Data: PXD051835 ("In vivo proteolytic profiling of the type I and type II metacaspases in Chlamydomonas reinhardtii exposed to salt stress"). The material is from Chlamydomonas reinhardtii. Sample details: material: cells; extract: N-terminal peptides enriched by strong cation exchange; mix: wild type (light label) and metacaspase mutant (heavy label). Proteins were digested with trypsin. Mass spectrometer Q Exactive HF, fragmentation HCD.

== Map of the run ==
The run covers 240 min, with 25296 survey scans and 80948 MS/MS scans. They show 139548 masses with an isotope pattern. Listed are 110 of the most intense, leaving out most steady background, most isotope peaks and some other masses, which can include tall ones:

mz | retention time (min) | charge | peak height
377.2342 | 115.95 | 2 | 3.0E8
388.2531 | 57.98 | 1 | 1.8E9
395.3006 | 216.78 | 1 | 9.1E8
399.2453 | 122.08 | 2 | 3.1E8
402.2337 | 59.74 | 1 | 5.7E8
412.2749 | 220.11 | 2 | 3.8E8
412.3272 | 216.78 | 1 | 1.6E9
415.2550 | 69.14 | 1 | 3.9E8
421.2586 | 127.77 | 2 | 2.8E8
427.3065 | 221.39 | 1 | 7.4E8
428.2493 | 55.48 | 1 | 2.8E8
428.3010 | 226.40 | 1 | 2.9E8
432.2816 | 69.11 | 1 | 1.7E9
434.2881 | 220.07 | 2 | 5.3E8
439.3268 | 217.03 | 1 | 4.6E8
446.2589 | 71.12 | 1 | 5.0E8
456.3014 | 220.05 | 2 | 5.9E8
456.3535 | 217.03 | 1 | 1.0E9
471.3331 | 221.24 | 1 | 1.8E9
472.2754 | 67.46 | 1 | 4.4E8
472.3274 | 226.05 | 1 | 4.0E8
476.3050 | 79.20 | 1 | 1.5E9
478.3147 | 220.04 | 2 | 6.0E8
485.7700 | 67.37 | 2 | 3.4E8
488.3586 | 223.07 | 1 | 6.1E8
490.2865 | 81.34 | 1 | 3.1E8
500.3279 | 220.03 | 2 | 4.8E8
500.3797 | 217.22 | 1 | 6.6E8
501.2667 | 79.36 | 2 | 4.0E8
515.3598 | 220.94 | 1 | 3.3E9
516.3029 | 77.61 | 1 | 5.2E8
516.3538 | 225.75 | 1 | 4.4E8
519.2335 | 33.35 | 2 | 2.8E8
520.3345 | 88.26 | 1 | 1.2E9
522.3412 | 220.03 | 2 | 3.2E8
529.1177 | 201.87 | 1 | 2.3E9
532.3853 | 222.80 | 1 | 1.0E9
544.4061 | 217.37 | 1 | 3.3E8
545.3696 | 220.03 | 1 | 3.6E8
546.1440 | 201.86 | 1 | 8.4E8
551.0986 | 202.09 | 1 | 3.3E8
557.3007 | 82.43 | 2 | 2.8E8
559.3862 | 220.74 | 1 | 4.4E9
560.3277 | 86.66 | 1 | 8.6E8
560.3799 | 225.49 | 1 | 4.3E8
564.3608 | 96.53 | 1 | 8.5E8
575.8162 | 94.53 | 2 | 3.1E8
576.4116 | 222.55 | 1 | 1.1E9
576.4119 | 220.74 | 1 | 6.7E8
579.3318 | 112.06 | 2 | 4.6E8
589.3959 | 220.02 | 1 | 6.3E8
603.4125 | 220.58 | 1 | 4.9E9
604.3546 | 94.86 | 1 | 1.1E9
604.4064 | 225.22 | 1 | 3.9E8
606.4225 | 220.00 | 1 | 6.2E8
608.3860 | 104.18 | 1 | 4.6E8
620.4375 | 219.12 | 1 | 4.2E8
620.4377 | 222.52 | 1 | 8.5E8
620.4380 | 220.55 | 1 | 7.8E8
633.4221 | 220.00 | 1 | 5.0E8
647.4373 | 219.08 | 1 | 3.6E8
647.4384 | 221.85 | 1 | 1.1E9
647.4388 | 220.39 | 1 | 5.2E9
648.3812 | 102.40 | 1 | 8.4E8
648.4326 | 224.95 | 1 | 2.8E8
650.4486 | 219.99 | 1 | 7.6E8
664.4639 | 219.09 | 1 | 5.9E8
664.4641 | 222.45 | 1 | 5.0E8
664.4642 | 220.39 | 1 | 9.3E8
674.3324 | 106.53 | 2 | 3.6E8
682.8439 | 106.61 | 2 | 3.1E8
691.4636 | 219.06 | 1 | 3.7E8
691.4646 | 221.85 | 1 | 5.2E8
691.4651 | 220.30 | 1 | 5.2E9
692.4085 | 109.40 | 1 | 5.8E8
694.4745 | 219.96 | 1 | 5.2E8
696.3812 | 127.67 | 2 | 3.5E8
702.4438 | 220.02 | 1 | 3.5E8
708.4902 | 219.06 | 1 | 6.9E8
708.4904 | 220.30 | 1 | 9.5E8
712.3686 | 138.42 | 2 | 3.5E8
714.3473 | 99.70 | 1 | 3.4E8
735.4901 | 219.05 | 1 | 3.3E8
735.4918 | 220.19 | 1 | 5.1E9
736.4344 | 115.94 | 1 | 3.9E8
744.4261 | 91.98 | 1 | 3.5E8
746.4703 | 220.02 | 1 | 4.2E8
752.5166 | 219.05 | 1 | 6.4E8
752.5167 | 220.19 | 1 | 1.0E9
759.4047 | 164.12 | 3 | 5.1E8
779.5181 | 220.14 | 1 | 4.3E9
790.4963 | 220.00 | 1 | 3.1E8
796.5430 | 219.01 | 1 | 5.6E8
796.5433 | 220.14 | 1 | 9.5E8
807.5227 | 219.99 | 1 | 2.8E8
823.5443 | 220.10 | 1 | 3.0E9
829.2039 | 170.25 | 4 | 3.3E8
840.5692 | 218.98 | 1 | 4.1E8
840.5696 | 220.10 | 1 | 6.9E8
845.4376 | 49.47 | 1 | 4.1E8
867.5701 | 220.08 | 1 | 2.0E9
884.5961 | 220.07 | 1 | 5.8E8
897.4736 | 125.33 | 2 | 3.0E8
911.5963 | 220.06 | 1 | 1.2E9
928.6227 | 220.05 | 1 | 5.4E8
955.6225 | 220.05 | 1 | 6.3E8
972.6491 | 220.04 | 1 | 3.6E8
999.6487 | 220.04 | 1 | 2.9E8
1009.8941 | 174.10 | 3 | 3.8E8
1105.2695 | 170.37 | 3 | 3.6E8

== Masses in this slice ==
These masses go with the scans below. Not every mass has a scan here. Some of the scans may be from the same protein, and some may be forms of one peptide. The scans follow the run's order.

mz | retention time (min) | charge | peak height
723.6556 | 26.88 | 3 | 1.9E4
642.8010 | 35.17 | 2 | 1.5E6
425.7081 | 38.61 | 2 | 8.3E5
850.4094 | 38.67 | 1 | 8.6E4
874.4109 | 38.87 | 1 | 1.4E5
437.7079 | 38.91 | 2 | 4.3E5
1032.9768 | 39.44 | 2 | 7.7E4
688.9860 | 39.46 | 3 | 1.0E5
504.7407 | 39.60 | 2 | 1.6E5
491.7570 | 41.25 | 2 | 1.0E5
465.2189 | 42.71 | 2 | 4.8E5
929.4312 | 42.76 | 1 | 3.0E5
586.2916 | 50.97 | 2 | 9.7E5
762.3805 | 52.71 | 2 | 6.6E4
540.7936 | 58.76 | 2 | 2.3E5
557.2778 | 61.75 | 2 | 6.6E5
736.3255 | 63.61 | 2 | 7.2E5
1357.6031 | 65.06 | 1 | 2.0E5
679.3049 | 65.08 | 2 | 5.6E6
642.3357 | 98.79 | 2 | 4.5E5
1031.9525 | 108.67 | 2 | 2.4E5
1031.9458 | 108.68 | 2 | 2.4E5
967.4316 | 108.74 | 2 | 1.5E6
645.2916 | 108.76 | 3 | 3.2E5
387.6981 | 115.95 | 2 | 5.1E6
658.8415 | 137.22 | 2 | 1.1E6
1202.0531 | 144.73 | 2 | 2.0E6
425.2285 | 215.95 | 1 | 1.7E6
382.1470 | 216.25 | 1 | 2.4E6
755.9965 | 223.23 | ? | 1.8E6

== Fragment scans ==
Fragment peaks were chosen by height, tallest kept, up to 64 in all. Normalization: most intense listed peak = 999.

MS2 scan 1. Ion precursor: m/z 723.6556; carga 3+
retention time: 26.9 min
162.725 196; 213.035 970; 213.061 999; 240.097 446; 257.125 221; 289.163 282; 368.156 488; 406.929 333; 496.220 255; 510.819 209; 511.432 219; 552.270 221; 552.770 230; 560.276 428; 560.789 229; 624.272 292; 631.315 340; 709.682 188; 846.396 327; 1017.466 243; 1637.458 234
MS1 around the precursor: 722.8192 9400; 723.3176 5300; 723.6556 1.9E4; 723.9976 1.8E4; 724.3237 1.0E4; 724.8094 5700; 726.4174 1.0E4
Plausible peptides:
1. (-17.03)-QQQQQQQASGGGGGGGTAEAAGGR [0.90]
Source protein: Aminotransferase class I/classII large domain-containing protein (CHLRE_14g608700v5, A0A2K3CX34)
Peaks accounted for: 240.097 = b2+, 257.125 = internal QQ, 289.163 = y3+, 368.156 = b3+, 496.220 = b4+, 560.276 = y6+, 624.272 = b5+, 631.315 = y7+, 846.396 = y10+, 1017.466 = y13+

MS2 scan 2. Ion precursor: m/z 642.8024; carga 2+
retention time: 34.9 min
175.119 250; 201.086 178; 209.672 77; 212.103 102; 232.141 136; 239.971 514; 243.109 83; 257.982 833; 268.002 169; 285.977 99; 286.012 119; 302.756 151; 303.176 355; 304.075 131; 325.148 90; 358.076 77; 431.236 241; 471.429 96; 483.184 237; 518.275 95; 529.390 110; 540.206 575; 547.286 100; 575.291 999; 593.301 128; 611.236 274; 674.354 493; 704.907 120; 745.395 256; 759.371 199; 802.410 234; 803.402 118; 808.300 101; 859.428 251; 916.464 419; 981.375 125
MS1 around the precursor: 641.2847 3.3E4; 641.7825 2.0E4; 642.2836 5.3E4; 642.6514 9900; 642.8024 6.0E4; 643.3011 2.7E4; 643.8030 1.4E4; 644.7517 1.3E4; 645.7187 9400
Plausible peptides:
1. (-17.03)-QGAEGGGAVGSGAAGR [0.99]
Source protein: TUG ubiquitin-like domain-containing protein (CHLRE_10g443650v5, A0A2K3DAN0)
Peaks accounted for: 175.119 = y1+, 201.086 = internal AE, 212.103 = a3+, 232.141 = y2+, 243.109 = internal GGGA, 303.176 = y3+, 431.236 = y5+, 483.184 = b6+, 518.275 = y6+, 540.206 = b7+, 575.291 = y7+, 611.236 = b8+, 674.354 = y8+, 745.395 = y9+, 802.410 = y10+, 859.428 = y11+, 916.464 = y12+

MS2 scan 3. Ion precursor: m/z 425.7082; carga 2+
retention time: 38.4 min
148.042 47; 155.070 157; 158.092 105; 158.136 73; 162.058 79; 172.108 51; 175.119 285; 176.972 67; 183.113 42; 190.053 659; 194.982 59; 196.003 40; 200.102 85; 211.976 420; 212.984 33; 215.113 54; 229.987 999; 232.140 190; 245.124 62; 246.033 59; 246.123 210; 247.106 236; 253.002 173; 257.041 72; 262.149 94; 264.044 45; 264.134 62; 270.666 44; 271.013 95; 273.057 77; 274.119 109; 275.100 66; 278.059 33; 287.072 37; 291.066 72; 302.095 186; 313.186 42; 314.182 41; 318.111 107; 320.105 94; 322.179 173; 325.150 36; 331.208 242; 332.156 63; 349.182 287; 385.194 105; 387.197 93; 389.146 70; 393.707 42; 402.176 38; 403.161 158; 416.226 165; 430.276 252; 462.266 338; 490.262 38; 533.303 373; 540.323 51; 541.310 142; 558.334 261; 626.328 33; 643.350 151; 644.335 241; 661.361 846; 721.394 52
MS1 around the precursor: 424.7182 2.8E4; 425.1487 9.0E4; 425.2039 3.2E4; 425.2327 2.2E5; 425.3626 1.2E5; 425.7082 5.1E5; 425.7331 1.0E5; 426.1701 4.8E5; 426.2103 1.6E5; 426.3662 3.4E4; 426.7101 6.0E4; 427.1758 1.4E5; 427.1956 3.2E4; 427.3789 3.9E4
Plausible peptides:
1. (+42.01)-M(+15.99)QALSSR [0.95]
Source protein: Photosystem I reaction center subunit IV, chloroplastic (PSAE, P12352)
Peaks accounted for: 158.092 = y1-NH3+, 162.058 = a1+, 172.108 = internal QA-CO, 175.119 = y1+, 190.053 = b1+, 200.102 = internal QA, 245.124 = y2-NH3+, 262.149 = y2+, 313.186 = internal QAL, 318.111 = b2+, 322.179 = y6-H2O++, 325.150 = b3-CH4SO+, 332.156 = y3-NH3+, 349.182 = y3+, 389.146 = b3+, 393.707 = parent-CH4SO++, 462.266 = y4+, 533.303 = y5+, 643.350 = y6-H2O+, 644.335 = y6-NH3+, 661.361 = y6+

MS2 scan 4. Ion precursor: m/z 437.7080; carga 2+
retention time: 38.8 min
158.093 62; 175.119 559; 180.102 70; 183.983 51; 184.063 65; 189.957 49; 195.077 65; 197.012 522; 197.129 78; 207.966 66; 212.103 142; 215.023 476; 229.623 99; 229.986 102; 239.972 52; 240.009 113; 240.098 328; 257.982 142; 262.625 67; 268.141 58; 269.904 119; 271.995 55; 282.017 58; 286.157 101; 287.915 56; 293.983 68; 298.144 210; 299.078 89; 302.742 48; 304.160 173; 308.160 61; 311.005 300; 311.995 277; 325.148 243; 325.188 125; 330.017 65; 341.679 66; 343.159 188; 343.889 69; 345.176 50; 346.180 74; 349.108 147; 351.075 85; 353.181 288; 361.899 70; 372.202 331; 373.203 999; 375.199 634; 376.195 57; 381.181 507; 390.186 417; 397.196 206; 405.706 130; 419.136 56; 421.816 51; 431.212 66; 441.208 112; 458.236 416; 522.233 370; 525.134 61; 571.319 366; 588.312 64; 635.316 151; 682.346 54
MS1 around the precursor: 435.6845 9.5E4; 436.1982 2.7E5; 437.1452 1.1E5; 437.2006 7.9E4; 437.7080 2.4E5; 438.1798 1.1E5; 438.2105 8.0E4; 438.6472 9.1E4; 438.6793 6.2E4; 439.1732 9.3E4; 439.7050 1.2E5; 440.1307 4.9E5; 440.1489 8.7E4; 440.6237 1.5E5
Plausible peptides:
1. (-17.03)-QQLM(+15.99)AER [0.99]
Source protein: PHD-type domain-containing protein (CHLRE_16g694208v5, A0A2K3CSE1)
Peaks accounted for: 158.093 = y1-NH3+, 175.119 = y1+, 212.103 = a2+, 240.098 = b2+, 304.160 = y2+, 325.188 = a3+, 353.181 = b3+, 375.199 = y3+, 405.706 = parent-CH4SO++, 458.236 = y4-CH4SO+, 522.233 = y4+, 571.319 = y5-CH4SO+, 635.316 = y5+

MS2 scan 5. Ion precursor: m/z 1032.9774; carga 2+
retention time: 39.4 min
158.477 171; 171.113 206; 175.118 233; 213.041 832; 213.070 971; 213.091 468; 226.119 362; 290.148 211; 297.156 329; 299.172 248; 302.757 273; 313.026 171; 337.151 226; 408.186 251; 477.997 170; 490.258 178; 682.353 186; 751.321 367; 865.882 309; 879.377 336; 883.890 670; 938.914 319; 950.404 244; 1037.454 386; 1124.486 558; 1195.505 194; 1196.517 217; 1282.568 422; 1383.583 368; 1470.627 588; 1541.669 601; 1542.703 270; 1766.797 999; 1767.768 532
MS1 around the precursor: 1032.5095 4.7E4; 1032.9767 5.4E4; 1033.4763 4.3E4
Plausible peptides:
1. AVQPQASTSASSAGASTSADDR [0.99]
Source protein: Uncharacterized protein (CHLRE_03g173000v5, A0A2K3DX66)
Peaks accounted for: 171.113 = b2+, 175.118 = y1+, 226.119 = internal QP, 290.148 = y2+, 297.156 = internal PQA, 299.172 = b3+, 682.353 = b7+, 751.321 = y7+, 879.377 = y9+, 883.890 = y19++, 938.914 = y20-H2O++, 950.404 = y10+, 1037.454 = y11+, 1124.486 = y12+, 1195.505 = y13+, 1196.517 = y13+ isotope, 1282.568 = y14+, 1383.583 = y15+, 1470.627 = y16+, 1541.669 = y17+, 1766.797 = y19+

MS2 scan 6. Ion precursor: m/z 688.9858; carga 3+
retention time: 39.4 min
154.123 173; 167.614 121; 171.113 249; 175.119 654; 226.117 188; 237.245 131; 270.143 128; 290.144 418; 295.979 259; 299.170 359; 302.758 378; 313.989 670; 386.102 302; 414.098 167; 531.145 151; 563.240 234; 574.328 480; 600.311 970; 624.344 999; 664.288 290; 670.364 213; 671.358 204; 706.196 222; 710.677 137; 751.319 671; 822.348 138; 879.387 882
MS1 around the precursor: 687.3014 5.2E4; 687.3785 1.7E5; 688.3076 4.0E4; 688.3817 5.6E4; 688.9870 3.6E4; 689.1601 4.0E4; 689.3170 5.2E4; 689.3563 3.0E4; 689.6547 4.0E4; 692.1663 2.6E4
Same neutral mass as scan 5, at another charge and at about the same time. The peaks in common include that scan's b2+, b3+, y1+, y2+ and y7+.
Plausible peptides:
1. AVQPQASTSASSAGASTSADDR [0.90]
Source protein: Uncharacterized protein (CHLRE_03g173000v5, A0A2K3DX66)
Peaks accounted for: 171.113 = b2+, 175.119 = y1+, 290.144 = y2+, 299.170 = b3+, 563.240 = y5+, 664.288 = y6+, 751.319 = y7+, 822.348 = y8+

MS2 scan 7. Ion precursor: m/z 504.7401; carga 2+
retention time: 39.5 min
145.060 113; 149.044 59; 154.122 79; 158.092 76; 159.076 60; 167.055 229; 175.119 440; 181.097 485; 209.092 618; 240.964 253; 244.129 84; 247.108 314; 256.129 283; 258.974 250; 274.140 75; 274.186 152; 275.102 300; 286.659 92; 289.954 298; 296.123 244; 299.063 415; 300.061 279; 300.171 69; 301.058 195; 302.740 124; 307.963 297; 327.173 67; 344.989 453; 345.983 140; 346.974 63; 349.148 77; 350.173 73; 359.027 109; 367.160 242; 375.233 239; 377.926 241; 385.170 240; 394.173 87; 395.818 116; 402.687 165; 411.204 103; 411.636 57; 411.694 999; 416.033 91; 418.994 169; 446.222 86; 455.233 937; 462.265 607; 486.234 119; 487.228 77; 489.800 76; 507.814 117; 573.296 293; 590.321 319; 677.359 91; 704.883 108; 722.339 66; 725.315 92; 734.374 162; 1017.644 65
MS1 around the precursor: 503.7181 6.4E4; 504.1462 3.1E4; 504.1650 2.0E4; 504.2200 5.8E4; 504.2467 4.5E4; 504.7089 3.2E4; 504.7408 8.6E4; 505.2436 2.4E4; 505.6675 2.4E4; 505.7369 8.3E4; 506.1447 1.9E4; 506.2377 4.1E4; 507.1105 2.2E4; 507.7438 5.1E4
Plausible peptides:
1. (-17.03)-QYGSQSTVR [0.99]
Source protein: histidine kinase (CHLRE_07g329900v5, A0A2K3DJT8)
Peaks accounted for: 158.092 = y1-NH3+, 175.119 = y1+, 247.108 = a2+, 274.186 = y2+, 275.102 = b2+, 286.659 = y5-H2O++, 375.233 = y3+, 462.265 = y4+, 573.296 = y5-NH3+, 590.321 = y5+, 677.359 = y6+, 734.374 = y7+

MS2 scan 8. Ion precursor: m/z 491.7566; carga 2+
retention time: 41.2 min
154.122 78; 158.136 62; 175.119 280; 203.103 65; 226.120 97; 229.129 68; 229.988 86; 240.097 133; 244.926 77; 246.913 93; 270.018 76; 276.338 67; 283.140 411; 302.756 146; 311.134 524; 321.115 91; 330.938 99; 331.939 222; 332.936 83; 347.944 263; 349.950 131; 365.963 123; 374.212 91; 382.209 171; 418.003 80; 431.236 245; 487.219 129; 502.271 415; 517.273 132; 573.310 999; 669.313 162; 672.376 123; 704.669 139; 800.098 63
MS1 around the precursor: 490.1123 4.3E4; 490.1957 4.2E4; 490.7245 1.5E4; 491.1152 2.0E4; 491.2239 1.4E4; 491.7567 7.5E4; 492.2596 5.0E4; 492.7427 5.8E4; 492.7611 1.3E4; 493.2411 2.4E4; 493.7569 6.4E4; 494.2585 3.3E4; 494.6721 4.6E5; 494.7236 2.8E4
Plausible peptides:
1. (-17.03)-QGAAVAAGGAAR [0.99]
Source protein: Crossover junction endonuclease MUS81 (CHLRE_12g555050v5, A0A2K3D5X4)
Peaks accounted for: 175.119 = y1+, 229.129 = y2-NH3+, 240.097 = b3+, 283.140 = a4+, 311.134 = b4+, 374.212 = y4+, 431.236 = y5+, 502.271 = y6+, 573.310 = y7+, 672.376 = y8+

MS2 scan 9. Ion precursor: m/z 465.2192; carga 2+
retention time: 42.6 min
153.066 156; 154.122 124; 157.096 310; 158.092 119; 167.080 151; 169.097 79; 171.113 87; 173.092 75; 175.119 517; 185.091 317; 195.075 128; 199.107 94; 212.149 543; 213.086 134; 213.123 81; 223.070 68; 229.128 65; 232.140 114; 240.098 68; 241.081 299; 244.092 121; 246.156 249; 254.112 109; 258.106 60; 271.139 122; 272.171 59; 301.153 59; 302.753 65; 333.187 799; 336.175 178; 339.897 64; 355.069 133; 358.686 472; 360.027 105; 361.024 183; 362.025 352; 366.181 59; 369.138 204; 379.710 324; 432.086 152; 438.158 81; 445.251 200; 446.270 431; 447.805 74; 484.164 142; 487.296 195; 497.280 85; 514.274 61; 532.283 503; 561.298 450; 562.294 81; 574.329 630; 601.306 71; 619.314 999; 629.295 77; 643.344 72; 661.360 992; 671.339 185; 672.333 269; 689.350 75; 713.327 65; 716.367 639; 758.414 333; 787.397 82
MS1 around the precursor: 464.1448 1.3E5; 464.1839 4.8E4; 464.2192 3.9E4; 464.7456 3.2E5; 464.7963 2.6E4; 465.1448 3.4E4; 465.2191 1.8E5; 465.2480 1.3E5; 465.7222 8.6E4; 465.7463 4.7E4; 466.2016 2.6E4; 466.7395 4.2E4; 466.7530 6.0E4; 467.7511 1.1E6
Plausible peptides:
1. (-17.03)-QEQDLSAR [0.99]
Source protein: Coatomer subunit beta (CHLRE_04g217921v5, A0A2K3DTG4)
Peaks accounted for: 158.092 = y1-NH3+, 175.119 = y1+, 213.086 = a2+, 223.070 = b2-H2O+, 229.128 = y2-NH3+, 241.081 = b2+, 246.156 = y2+, 333.187 = y3+, 336.175 = y6-H2O++, 369.138 = b3+, 446.270 = y4+, 484.164 = b4+, 561.298 = y5+, 671.339 = y6-H2O+, 672.333 = y6-NH3+, 689.350 = y6+

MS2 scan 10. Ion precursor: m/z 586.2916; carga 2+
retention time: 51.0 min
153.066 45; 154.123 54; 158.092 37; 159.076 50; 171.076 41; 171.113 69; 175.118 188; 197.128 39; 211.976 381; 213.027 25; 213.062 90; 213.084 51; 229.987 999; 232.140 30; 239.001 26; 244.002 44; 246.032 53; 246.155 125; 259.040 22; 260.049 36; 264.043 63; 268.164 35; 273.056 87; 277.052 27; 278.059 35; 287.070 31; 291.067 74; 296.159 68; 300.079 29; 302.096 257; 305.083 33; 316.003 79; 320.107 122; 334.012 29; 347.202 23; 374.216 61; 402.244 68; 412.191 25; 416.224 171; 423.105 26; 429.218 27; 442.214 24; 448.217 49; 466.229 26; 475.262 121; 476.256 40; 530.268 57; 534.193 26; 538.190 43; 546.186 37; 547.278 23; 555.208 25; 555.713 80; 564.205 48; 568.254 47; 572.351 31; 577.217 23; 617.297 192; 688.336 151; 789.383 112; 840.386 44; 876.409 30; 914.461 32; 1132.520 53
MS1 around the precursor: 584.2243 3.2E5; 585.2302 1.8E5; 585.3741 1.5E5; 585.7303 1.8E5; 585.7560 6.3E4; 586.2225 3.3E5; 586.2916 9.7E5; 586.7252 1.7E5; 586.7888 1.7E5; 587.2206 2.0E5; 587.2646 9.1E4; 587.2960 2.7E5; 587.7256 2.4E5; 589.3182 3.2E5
Plausible peptides:
1. (-17.03)-QLASTASNPSGR [0.99]
Source protein: CHY-type domain-containing protein (CHLRE_15g641750v5, A0A2K3CWW3)
Peaks accounted for: 158.092 = y1-NH3+, 175.118 = y1+, 197.128 = a2+, 232.140 = y2+, 268.164 = a3+, 296.159 = b3+, 416.224 = y4+, 466.229 = b5-H2O+, 530.268 = y5+, 617.297 = y6+, 688.336 = y7+, 789.383 = y8+, 876.409 = y9+

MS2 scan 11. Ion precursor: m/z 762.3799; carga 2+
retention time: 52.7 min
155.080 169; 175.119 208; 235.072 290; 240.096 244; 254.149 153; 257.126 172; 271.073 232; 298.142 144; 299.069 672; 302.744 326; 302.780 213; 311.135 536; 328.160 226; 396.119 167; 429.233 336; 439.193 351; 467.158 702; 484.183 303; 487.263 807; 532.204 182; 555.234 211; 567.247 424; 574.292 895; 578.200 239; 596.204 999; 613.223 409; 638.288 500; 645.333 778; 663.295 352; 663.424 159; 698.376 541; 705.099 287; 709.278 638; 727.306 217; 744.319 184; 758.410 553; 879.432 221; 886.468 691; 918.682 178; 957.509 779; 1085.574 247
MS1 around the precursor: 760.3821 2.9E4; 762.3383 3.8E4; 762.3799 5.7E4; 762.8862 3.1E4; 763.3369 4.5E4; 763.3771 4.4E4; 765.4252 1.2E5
Plausible peptides:
1. (-17.03)-QAQQQAQLASPSQR [0.99]
Source protein: Uncharacterized protein (CHLRE_10g432301v5, A0A2K3D9Y7)
Peaks accounted for: 155.080 = a2+, 175.119 = y1+, 311.135 = b3+, 328.160 = internal AQQ, 439.193 = b4+, 487.263 = y4+, 567.247 = b5+, 574.292 = y5+, 638.288 = b6+, 645.333 = y6+, 758.410 = y7+, 879.432 = b8+, 886.468 = y8+, 957.509 = y9+, 1085.574 = y10+

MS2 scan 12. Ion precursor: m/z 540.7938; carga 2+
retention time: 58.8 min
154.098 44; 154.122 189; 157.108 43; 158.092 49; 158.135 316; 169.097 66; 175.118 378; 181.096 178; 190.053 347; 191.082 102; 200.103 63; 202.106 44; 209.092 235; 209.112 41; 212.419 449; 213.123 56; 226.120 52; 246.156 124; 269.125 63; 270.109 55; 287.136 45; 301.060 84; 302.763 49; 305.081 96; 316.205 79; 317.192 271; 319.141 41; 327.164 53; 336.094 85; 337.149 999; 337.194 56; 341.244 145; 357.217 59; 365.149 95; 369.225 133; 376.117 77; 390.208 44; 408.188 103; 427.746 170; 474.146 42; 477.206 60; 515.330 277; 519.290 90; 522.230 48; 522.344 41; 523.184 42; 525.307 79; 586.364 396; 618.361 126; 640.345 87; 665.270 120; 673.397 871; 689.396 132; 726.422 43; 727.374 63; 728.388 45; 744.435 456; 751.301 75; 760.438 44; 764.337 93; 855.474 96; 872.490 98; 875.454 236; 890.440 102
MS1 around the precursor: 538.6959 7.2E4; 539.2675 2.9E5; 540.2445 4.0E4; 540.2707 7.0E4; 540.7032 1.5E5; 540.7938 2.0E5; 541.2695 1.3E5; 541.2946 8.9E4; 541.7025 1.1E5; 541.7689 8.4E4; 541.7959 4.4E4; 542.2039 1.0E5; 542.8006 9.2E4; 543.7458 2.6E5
Plausible peptides: no reliable match

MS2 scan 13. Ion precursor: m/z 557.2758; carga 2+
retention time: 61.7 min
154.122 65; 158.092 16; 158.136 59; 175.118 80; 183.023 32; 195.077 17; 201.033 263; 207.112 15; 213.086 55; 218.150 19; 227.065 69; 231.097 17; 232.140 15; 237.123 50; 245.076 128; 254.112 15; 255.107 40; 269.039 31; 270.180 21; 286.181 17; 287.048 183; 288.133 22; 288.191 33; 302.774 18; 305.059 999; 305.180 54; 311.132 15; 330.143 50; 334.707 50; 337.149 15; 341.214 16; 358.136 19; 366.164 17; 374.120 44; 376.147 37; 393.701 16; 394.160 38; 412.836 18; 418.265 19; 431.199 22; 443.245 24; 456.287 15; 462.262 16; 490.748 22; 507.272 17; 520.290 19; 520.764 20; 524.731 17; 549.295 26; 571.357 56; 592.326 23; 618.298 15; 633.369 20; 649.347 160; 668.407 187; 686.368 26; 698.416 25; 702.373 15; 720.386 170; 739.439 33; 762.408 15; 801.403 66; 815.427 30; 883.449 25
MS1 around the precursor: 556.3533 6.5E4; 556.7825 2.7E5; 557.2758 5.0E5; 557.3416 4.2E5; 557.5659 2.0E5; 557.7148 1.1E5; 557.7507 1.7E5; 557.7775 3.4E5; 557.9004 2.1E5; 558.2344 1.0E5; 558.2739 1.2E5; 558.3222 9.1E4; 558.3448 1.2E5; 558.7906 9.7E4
Plausible peptides:
1. (+42.01)-STYAGSSLSAK [0.99]
Source protein: Uncharacterized protein (CHLRE_16g688800v5, A8JBA3)
Peaks accounted for: 213.086 = b2-H2O+, 218.150 = y2+, 231.097 = b2+, 305.180 = y3+, 366.164 = a3+, 376.147 = b3-H2O+, 394.160 = b3+, 418.265 = y4+, 592.326 = y6+, 649.347 = y7+, 702.373 = y8-H2O+, 720.386 = y8+, 883.449 = y9+

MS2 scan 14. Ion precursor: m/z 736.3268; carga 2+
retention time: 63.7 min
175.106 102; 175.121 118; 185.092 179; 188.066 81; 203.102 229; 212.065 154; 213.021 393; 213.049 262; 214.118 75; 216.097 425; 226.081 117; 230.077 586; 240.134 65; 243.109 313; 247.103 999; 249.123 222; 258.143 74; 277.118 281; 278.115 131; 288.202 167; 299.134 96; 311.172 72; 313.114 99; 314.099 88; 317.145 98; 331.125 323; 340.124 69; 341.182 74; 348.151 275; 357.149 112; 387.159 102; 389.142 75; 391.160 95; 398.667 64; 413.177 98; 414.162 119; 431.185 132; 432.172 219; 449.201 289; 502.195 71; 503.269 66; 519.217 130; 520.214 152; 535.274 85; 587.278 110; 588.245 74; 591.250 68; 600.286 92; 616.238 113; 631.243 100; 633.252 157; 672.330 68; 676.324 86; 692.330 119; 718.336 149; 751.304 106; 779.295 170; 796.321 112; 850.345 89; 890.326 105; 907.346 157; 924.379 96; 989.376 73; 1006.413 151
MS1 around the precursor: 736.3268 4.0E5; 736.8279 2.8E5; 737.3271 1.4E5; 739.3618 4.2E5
Plausible peptides:
1. FENQNYAGVTTNN [0.99]
Source protein: Photosystem I reaction center subunit IV, chloroplastic (PSAE, P12352)
Peaks accounted for: 175.106 = internal TT-CO, 185.092 = internal TT-H2O, 203.102 = internal TT, 216.097 = internal TN, 230.077 = y2-NH3+, 240.134 = internal GVT-H2O, 243.109 = internal NQ, 247.103 = y2+, 249.123 = a2+, 258.143 = internal GVT, 277.118 = b2+, 278.115 = internal NY, 299.134 = internal TTN-H2O, 317.145 = internal TTN, 331.125 = y3-NH3+, 348.151 = y3+, 357.149 = internal NQN, 391.160 = b3+, 431.185 = y4-H2O+, 432.172 = y4-NH3+, 449.201 = y4+, 502.195 = b4-NH3+, 519.217 = b4+, 520.214 = internal NQNY, 587.278 = y6-H2O+, 616.238 = b5-NH3+, 676.324 = y7+, 779.295 = b6-NH3+, 796.321 = b6+, 850.345 = b7-NH3+, 907.346 = b8-NH3+, 924.379 = b8+, 1006.413 = b9-NH3+

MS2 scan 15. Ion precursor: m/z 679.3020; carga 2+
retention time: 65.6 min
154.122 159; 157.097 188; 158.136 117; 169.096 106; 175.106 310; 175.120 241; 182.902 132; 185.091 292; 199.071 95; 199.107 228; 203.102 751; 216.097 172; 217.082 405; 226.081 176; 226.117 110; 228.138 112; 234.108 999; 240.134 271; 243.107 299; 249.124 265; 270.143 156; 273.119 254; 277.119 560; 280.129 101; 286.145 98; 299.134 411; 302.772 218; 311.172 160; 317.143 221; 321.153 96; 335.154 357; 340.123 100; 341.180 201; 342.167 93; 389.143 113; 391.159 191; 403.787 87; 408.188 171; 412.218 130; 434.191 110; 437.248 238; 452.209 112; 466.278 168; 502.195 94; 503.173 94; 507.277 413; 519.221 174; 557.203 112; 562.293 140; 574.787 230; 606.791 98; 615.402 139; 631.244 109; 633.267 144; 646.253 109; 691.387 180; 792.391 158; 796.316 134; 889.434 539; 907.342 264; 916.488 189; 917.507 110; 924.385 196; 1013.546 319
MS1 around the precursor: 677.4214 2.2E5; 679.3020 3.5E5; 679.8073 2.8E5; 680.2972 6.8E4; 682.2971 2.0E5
Against scan 14, the neutral mass is about 114.05 Da lighter. Shared peaks include scan 14's b2+, b3+, b4+, b6+ and b8+. Moved by the same mass: that scan's y3+ to 234.108 (y2+ here), y4+ to 335.154 (y3+ here).
Plausible peptides:
1. FENQNYAGVTTN [0.99]
Source protein: Photosystem I reaction center subunit IV, chloroplastic (PSAE, P12352)
Peaks accounted for: 216.097 = y2-H2O+, 217.082 = y2-NH3+, 234.108 = y2+, 249.124 = a2+, 277.119 = b2+, 317.143 = y3-H2O+, 335.154 = y3+, 391.159 = b3+, 502.195 = b4-NH3+, 519.221 = b4+, 562.293 = y6+, 633.267 = b5+, 796.316 = b6+, 907.342 = b8-NH3+, 924.385 = b8+

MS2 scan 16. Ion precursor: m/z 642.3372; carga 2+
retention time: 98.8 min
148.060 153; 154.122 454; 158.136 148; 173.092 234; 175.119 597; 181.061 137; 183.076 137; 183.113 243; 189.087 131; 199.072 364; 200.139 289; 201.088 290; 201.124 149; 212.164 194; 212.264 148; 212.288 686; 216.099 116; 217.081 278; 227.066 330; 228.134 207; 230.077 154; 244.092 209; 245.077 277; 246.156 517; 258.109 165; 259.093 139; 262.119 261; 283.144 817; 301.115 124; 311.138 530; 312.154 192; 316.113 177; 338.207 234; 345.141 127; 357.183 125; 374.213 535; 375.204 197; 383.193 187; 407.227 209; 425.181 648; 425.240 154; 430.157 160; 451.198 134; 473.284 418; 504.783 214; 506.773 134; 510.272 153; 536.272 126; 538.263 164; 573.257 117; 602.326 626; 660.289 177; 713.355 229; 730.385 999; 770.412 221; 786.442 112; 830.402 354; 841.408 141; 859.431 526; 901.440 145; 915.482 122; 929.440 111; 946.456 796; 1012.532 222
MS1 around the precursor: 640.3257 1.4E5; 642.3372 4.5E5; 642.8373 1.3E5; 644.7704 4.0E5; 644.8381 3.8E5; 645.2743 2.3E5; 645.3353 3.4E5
Plausible peptides:
1. (-17.03)-QLLSEQEVQAR [0.99]
Source protein: Ubiquitin-like domain-containing protein (CHLRE_16g651350v5, A0A2K3CSX4)
Peaks accounted for: 175.119 = y1+, 246.156 = y2+, 338.207 = b3+, 345.141 = internal SEQ, 374.213 = y3+, 407.227 = b4-H2O+, 425.240 = b4+, 473.284 = y4+, 536.272 = b5-H2O+, 602.326 = y5+, 713.355 = y6-NH3+, 730.385 = y6+, 841.408 = y7-H2O+, 859.431 = y7+, 929.440 = y8-NH3+, 946.456 = y8+

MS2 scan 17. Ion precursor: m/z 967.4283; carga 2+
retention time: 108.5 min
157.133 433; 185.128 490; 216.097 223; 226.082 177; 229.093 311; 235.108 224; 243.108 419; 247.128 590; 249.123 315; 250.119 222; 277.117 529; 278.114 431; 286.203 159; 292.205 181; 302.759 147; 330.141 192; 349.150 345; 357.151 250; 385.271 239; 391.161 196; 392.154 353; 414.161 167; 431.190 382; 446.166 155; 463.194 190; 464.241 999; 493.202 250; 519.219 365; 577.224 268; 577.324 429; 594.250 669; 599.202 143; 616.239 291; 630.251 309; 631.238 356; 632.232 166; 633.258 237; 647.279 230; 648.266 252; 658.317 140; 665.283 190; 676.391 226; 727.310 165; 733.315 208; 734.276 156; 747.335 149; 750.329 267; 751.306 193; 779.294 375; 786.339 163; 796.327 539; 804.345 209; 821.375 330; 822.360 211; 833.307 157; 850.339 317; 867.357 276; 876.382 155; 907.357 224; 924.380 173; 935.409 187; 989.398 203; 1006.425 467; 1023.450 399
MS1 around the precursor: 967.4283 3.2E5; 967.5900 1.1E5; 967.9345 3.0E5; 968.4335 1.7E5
Relative to scan 14, this peptide measures about 462.20 Da heavier. The peaks in common include that scan's b2+, b3+, b4+, b6+ and b8+.
Plausible peptides:
1. FENQNYAGVTTNNYALD [0.99]
Source protein: Photosystem I reaction center subunit IV, chloroplastic (PSAE, P12352)
Peaks accounted for: 247.128 = y2+, 249.123 = a2+, 277.117 = b2+, 330.141 = internal TNN, 349.150 = internal NYA, 357.151 = internal NQN, 391.161 = b3+, 392.154 = internal NNY, 431.190 = internal TTNN, 463.194 = internal NNYA, 493.202 = internal TNNY, 519.219 = b4+, 616.239 = b5-NH3+, 633.258 = b5+, 779.294 = b6-NH3+, 796.327 = b6+, 850.339 = b7-NH3+, 867.357 = b7+, 907.357 = b8-NH3+, 924.380 = b8+, 1006.425 = b9-NH3+, 1023.450 = b9+

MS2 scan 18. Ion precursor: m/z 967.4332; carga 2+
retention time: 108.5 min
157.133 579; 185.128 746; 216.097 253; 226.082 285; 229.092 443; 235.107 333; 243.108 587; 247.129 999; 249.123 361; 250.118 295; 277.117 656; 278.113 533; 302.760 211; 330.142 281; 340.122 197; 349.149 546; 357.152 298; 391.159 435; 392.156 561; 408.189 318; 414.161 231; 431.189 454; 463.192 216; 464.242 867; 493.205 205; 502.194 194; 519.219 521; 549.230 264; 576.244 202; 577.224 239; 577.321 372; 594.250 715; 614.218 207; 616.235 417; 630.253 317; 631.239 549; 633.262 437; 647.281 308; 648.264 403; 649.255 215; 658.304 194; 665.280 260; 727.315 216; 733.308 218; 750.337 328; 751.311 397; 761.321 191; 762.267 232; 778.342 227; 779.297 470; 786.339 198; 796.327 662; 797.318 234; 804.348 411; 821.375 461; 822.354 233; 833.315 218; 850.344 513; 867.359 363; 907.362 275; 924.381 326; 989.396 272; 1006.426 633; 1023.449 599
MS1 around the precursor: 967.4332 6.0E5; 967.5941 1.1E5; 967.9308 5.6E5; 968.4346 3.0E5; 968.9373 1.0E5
The same precursor as scan 17 and at about the same time. Shared peaks include that scan's b3+, b4+, b5+, b6+, b7+, b8+, b9+ and y2+.
Plausible peptides:
1. FENQNYAGVTTNNYALD [0.99]
Source protein: Photosystem I reaction center subunit IV, chloroplastic (PSAE, P12352)
Peaks accounted for: 247.129 = y2+, 249.123 = a2+, 277.117 = b2+, 330.142 = internal TNN, 349.149 = internal NYA, 357.152 = internal NQN, 391.159 = b3+, 392.156 = internal NNY, 431.189 = internal TTNN, 463.192 = internal NNYA, 493.205 = internal TNNY, 502.194 = b4-NH3+, 519.219 = b4+, 616.235 = b5-NH3+, 633.262 = b5+, 779.297 = b6-NH3+, 796.327 = b6+, 867.359 = b7+, 907.362 = b8-NH3+, 924.381 = b8+, 1006.426 = b9-NH3+, 1023.449 = b9+

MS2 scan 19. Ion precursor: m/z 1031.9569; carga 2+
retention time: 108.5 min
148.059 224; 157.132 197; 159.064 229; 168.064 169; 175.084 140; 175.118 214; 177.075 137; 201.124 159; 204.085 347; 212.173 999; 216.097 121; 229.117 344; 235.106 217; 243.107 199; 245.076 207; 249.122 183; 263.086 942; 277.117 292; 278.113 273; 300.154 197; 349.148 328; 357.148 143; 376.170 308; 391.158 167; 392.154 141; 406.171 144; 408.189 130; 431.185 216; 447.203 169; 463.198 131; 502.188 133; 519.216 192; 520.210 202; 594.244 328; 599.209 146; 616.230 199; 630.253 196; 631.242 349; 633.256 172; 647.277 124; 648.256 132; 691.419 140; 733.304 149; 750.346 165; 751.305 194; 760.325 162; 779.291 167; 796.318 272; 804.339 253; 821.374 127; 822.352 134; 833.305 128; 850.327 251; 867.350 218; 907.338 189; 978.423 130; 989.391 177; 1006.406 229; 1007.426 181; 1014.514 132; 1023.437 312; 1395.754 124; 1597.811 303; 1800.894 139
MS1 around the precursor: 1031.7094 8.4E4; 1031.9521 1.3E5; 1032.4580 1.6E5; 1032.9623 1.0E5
Compared with scan 18, the neutral mass is about 129.05 Da heavier. The peaks in common include that scan's b2+, b3+, b4+, b5+, b6+, b7+ and b9+. Moved by the same mass: that scan's y2+ to 376.170 (y3+ here).
Plausible peptides:
1. FENQNYAGVTTNNYALDE [0.99]
Source protein: Photosystem I reaction center subunit IV, chloroplastic (PSAE, P12352)
Peaks accounted for: 148.059 = y1+, 245.076 = y2-H2O+, 249.122 = a2+, 263.086 = y2+, 277.117 = b2+, 300.154 = internal ALD, 349.148 = internal NYA, 357.148 = internal NQN, 376.170 = y3+, 391.158 = b3+, 392.154 = internal NNY, 406.171 = internal QNY, 431.185 = internal TTNN, 447.203 = y4+, 502.188 = b4-NH3+, 519.216 = b4+, 520.210 = internal NQNY, 616.230 = b5-NH3+, 633.256 = b5+, 779.291 = b6-NH3+, 796.318 = b6+, 850.327 = b7-NH3+, 867.350 = b7+, 907.338 = b8-NH3+, 1006.406 = b9-NH3+, 1023.437 = b9+

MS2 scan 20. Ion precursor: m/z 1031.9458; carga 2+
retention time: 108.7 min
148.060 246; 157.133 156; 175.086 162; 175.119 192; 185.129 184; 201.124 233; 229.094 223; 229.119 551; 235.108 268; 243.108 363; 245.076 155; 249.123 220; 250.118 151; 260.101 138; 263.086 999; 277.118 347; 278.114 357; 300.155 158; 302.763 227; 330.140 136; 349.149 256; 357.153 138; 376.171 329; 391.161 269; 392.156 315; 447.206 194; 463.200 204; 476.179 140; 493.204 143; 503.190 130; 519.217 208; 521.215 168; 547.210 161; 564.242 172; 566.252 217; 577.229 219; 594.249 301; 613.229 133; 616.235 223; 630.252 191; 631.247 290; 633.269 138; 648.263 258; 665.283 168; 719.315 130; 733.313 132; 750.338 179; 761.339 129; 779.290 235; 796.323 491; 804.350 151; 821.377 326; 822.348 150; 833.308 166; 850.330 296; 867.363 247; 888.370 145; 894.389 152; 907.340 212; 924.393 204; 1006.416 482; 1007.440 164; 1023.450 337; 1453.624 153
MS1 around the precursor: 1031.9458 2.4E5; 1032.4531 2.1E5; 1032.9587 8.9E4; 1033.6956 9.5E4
The same precursor as scan 19 and at about the same time. Recurring here: that scan's b5+, b6+, b7+, b9+, y1+, y2+, y3+ and y4+.
Plausible peptides:
1. FENQNYAGVTTNNYALDE [0.99]
Source protein: Photosystem I reaction center subunit IV, chloroplastic (PSAE, P12352)
Peaks accounted for: 148.060 = y1+, 157.133 = internal AL-CO, 185.129 = internal AL, 201.124 = internal VT, 229.094 = internal NN, 229.119 = internal LD, 235.108 = internal YA, 243.108 = internal NQ, 245.076 = y2-H2O+, 249.123 = a2+, 250.118 = internal NY-CO, 263.086 = y2+, 277.118 = b2+, 278.114 = internal NY, 300.155 = internal ALD, 330.140 = internal TNN, 349.149 = internal NYA, 357.153 = internal NQN, 376.171 = y3+, 391.161 = b3+, 392.156 = internal NNY, 447.206 = y4+, 493.204 = internal TNNY, 519.217 = b4+, 616.235 = b5-NH3+, 633.269 = b5+, 779.290 = b6-NH3+, 796.323 = b6+, 850.330 = b7-NH3+, 867.363 = b7+, 924.393 = b8+, 1006.416 = b9-NH3+, 1023.450 = b9+, 1453.624 = b13+

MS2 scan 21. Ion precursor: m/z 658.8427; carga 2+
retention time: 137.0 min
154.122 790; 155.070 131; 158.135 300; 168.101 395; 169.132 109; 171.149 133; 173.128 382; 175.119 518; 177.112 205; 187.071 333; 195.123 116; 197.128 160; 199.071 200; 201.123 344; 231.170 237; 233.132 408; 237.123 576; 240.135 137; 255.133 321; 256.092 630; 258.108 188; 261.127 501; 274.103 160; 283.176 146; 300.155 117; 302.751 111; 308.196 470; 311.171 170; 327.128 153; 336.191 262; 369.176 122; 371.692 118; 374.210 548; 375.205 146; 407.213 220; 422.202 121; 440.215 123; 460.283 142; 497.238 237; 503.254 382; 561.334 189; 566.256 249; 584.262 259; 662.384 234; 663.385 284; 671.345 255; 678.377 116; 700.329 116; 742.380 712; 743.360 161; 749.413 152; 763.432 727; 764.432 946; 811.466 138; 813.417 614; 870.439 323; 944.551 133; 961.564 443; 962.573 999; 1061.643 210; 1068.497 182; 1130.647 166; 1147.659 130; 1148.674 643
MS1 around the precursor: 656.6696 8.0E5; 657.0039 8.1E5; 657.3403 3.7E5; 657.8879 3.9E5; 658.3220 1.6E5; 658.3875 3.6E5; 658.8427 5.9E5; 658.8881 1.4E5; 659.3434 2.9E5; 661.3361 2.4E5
Plausible peptides:
1. M(+15.99)LLEPAAAGESLV [0.99]
Source protein: Inositol polyphosphate-related phosphatase domain-containing protein (CHLRE_07g352400v5, A0A2K3DLD8)
Peaks accounted for: 197.128 = b2-CH4SO+, 231.170 = y2+, 233.132 = a2+, 240.135 = internal PAA, 256.092 = internal GES-H2O, 258.108 = internal AGE, 261.127 = b2+, 274.103 = internal GES, 311.171 = internal PAAA, 369.176 = internal EPAA, 374.210 = b3+, 497.238 = internal PAAAGE, 503.254 = b4+, 671.345 = b6+, 742.380 = b7+, 813.417 = b8+, 870.439 = b9+, 1068.497 = b11-H2O+

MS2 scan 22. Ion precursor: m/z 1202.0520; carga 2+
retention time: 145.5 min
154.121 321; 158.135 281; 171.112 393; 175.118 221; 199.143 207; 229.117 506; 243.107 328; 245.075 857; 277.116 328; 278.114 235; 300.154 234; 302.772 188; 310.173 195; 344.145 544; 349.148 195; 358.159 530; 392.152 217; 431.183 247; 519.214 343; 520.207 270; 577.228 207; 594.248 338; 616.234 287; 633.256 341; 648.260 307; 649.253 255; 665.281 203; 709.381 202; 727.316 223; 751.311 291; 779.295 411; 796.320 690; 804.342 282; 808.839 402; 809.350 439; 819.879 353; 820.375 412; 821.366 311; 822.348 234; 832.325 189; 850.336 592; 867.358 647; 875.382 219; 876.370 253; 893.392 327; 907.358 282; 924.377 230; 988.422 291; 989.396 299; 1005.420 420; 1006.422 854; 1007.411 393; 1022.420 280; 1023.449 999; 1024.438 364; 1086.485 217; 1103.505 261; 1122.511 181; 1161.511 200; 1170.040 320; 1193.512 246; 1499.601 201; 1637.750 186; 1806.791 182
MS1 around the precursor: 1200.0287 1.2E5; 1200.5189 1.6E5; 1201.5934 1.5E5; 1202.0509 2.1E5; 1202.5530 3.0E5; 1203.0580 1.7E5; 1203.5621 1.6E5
Against scan 19, the neutral mass is about 340.19 Da heavier. Shared peaks include scan 19's b2+, b4+, b5+, b6+, b7+ and b9+.
Plausible peptides:
1. FENQNYAGVTTNNYALDEVVAA [0.90]
Source protein: Photosystem I reaction center subunit IV, chloroplastic (PSAE, P12352)
Peaks accounted for: 277.116 = b2+, 300.154 = internal ALD, 344.145 = internal DEV, 349.148 = internal NYA, 358.159 = internal LDE, 392.152 = internal NNY, 431.183 = internal TTNN, 519.214 = b4+, 520.207 = internal NQNY, 616.234 = b5-NH3+, 633.256 = b5+, 779.295 = b6-NH3+, 796.320 = b6+, 850.336 = b7-NH3+, 867.358 = b7+, 907.358 = b8-NH3+, 924.377 = b8+, 1005.420 = b9-H2O+, 1006.422 = b9-NH3+, 1023.449 = b9+

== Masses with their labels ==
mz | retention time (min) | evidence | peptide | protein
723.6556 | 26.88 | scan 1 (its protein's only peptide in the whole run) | (-17.03)-QQQQQQQASGGGGGGGTAEAAGGR | Aminotransferase class I/classII large domain-containing protein (A0A2K3CX34) (rests on one peptide)
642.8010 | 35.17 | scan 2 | (-17.03)-QGAEGGGAVGSGAAGR | TUG ubiquitin-like domain-containing protein (A0A2K3DAN0)
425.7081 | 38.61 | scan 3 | (+42.01)-M(+15.99)QALSSR | PSAE
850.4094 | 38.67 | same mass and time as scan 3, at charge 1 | (+42.01)-M(+15.99)QALSSR | PSAE
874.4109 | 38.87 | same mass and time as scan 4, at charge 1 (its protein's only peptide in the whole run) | (-17.03)-QQLM(+15.99)AER | PHD-type domain-containing protein (A0A2K3CSE1) (rests on one peptide)
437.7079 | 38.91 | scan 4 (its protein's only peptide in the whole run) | (-17.03)-QQLM(+15.99)AER | PHD-type domain-containing protein (A0A2K3CSE1) (rests on one peptide)
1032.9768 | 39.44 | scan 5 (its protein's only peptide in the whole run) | AVQPQASTSASSAGASTSADDR | Uncharacterized protein (A0A2K3DX66) (rests on one peptide)
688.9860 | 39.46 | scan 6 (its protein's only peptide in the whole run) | AVQPQASTSASSAGASTSADDR | Uncharacterized protein (A0A2K3DX66) (rests on one peptide)
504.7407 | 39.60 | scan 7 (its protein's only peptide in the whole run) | (-17.03)-QYGSQSTVR | histidine kinase (A0A2K3DJT8) (rests on one peptide)
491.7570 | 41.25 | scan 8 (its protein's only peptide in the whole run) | (-17.03)-QGAAVAAGGAAR | Crossover junction endonuclease MUS81 (A0A2K3D5X4) (rests on one peptide)
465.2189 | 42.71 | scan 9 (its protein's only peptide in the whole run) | (-17.03)-QEQDLSAR | Coatomer subunit beta (A0A2K3DTG4) (rests on one peptide)
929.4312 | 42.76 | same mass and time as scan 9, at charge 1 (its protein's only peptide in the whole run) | (-17.03)-QEQDLSAR | Coatomer subunit beta (A0A2K3DTG4) (rests on one peptide)
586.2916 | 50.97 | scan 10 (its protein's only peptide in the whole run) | (-17.03)-QLASTASNPSGR | CHY-type domain-containing protein (A0A2K3CWW3) (rests on one peptide)
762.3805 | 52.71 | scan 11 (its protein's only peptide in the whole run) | (-17.03)-QAQQQAQLASPSQR | Uncharacterized protein (A0A2K3D9Y7) (rests on one peptide)
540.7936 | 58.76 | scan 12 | unknown | -
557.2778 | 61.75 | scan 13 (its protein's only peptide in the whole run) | (+42.01)-STYAGSSLSAK | Uncharacterized protein (A8JBA3) (rests on one peptide)
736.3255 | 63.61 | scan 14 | FENQNYAGVTTNN | PSAE
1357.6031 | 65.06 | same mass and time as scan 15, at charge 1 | FENQNYAGVTTN | PSAE
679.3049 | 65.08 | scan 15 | FENQNYAGVTTN | PSAE
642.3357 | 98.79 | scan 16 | (-17.03)-QLLSEQEVQAR | Ubiquitin-like domain-containing protein (A0A2K3CSX4)
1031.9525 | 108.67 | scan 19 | FENQNYAGVTTNNYALDE | PSAE
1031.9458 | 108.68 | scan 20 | FENQNYAGVTTNNYALDE | PSAE
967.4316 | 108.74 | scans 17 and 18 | FENQNYAGVTTNNYALD | PSAE
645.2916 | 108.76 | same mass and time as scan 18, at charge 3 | FENQNYAGVTTNNYALD | PSAE
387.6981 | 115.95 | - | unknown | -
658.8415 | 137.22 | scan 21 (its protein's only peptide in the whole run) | M(+15.99)LLEPAAAGESLV | Inositol polyphosphate-related phosphatase domain-containing protein (A0A2K3DLD8) (rests on one peptide)
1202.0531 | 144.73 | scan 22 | FENQNYAGVTTNNYALDEVVAA | PSAE
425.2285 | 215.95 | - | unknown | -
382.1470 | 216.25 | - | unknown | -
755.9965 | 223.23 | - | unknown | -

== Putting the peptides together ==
- Scans 3, 14, 15, 17, 18, 19, 20 and 22: 6 peptides of Photosystem I reaction center subunit IV, chloroplastic (PSAE, P12352). These scans cover residues 1-7 and 75-96 of its 97 residues.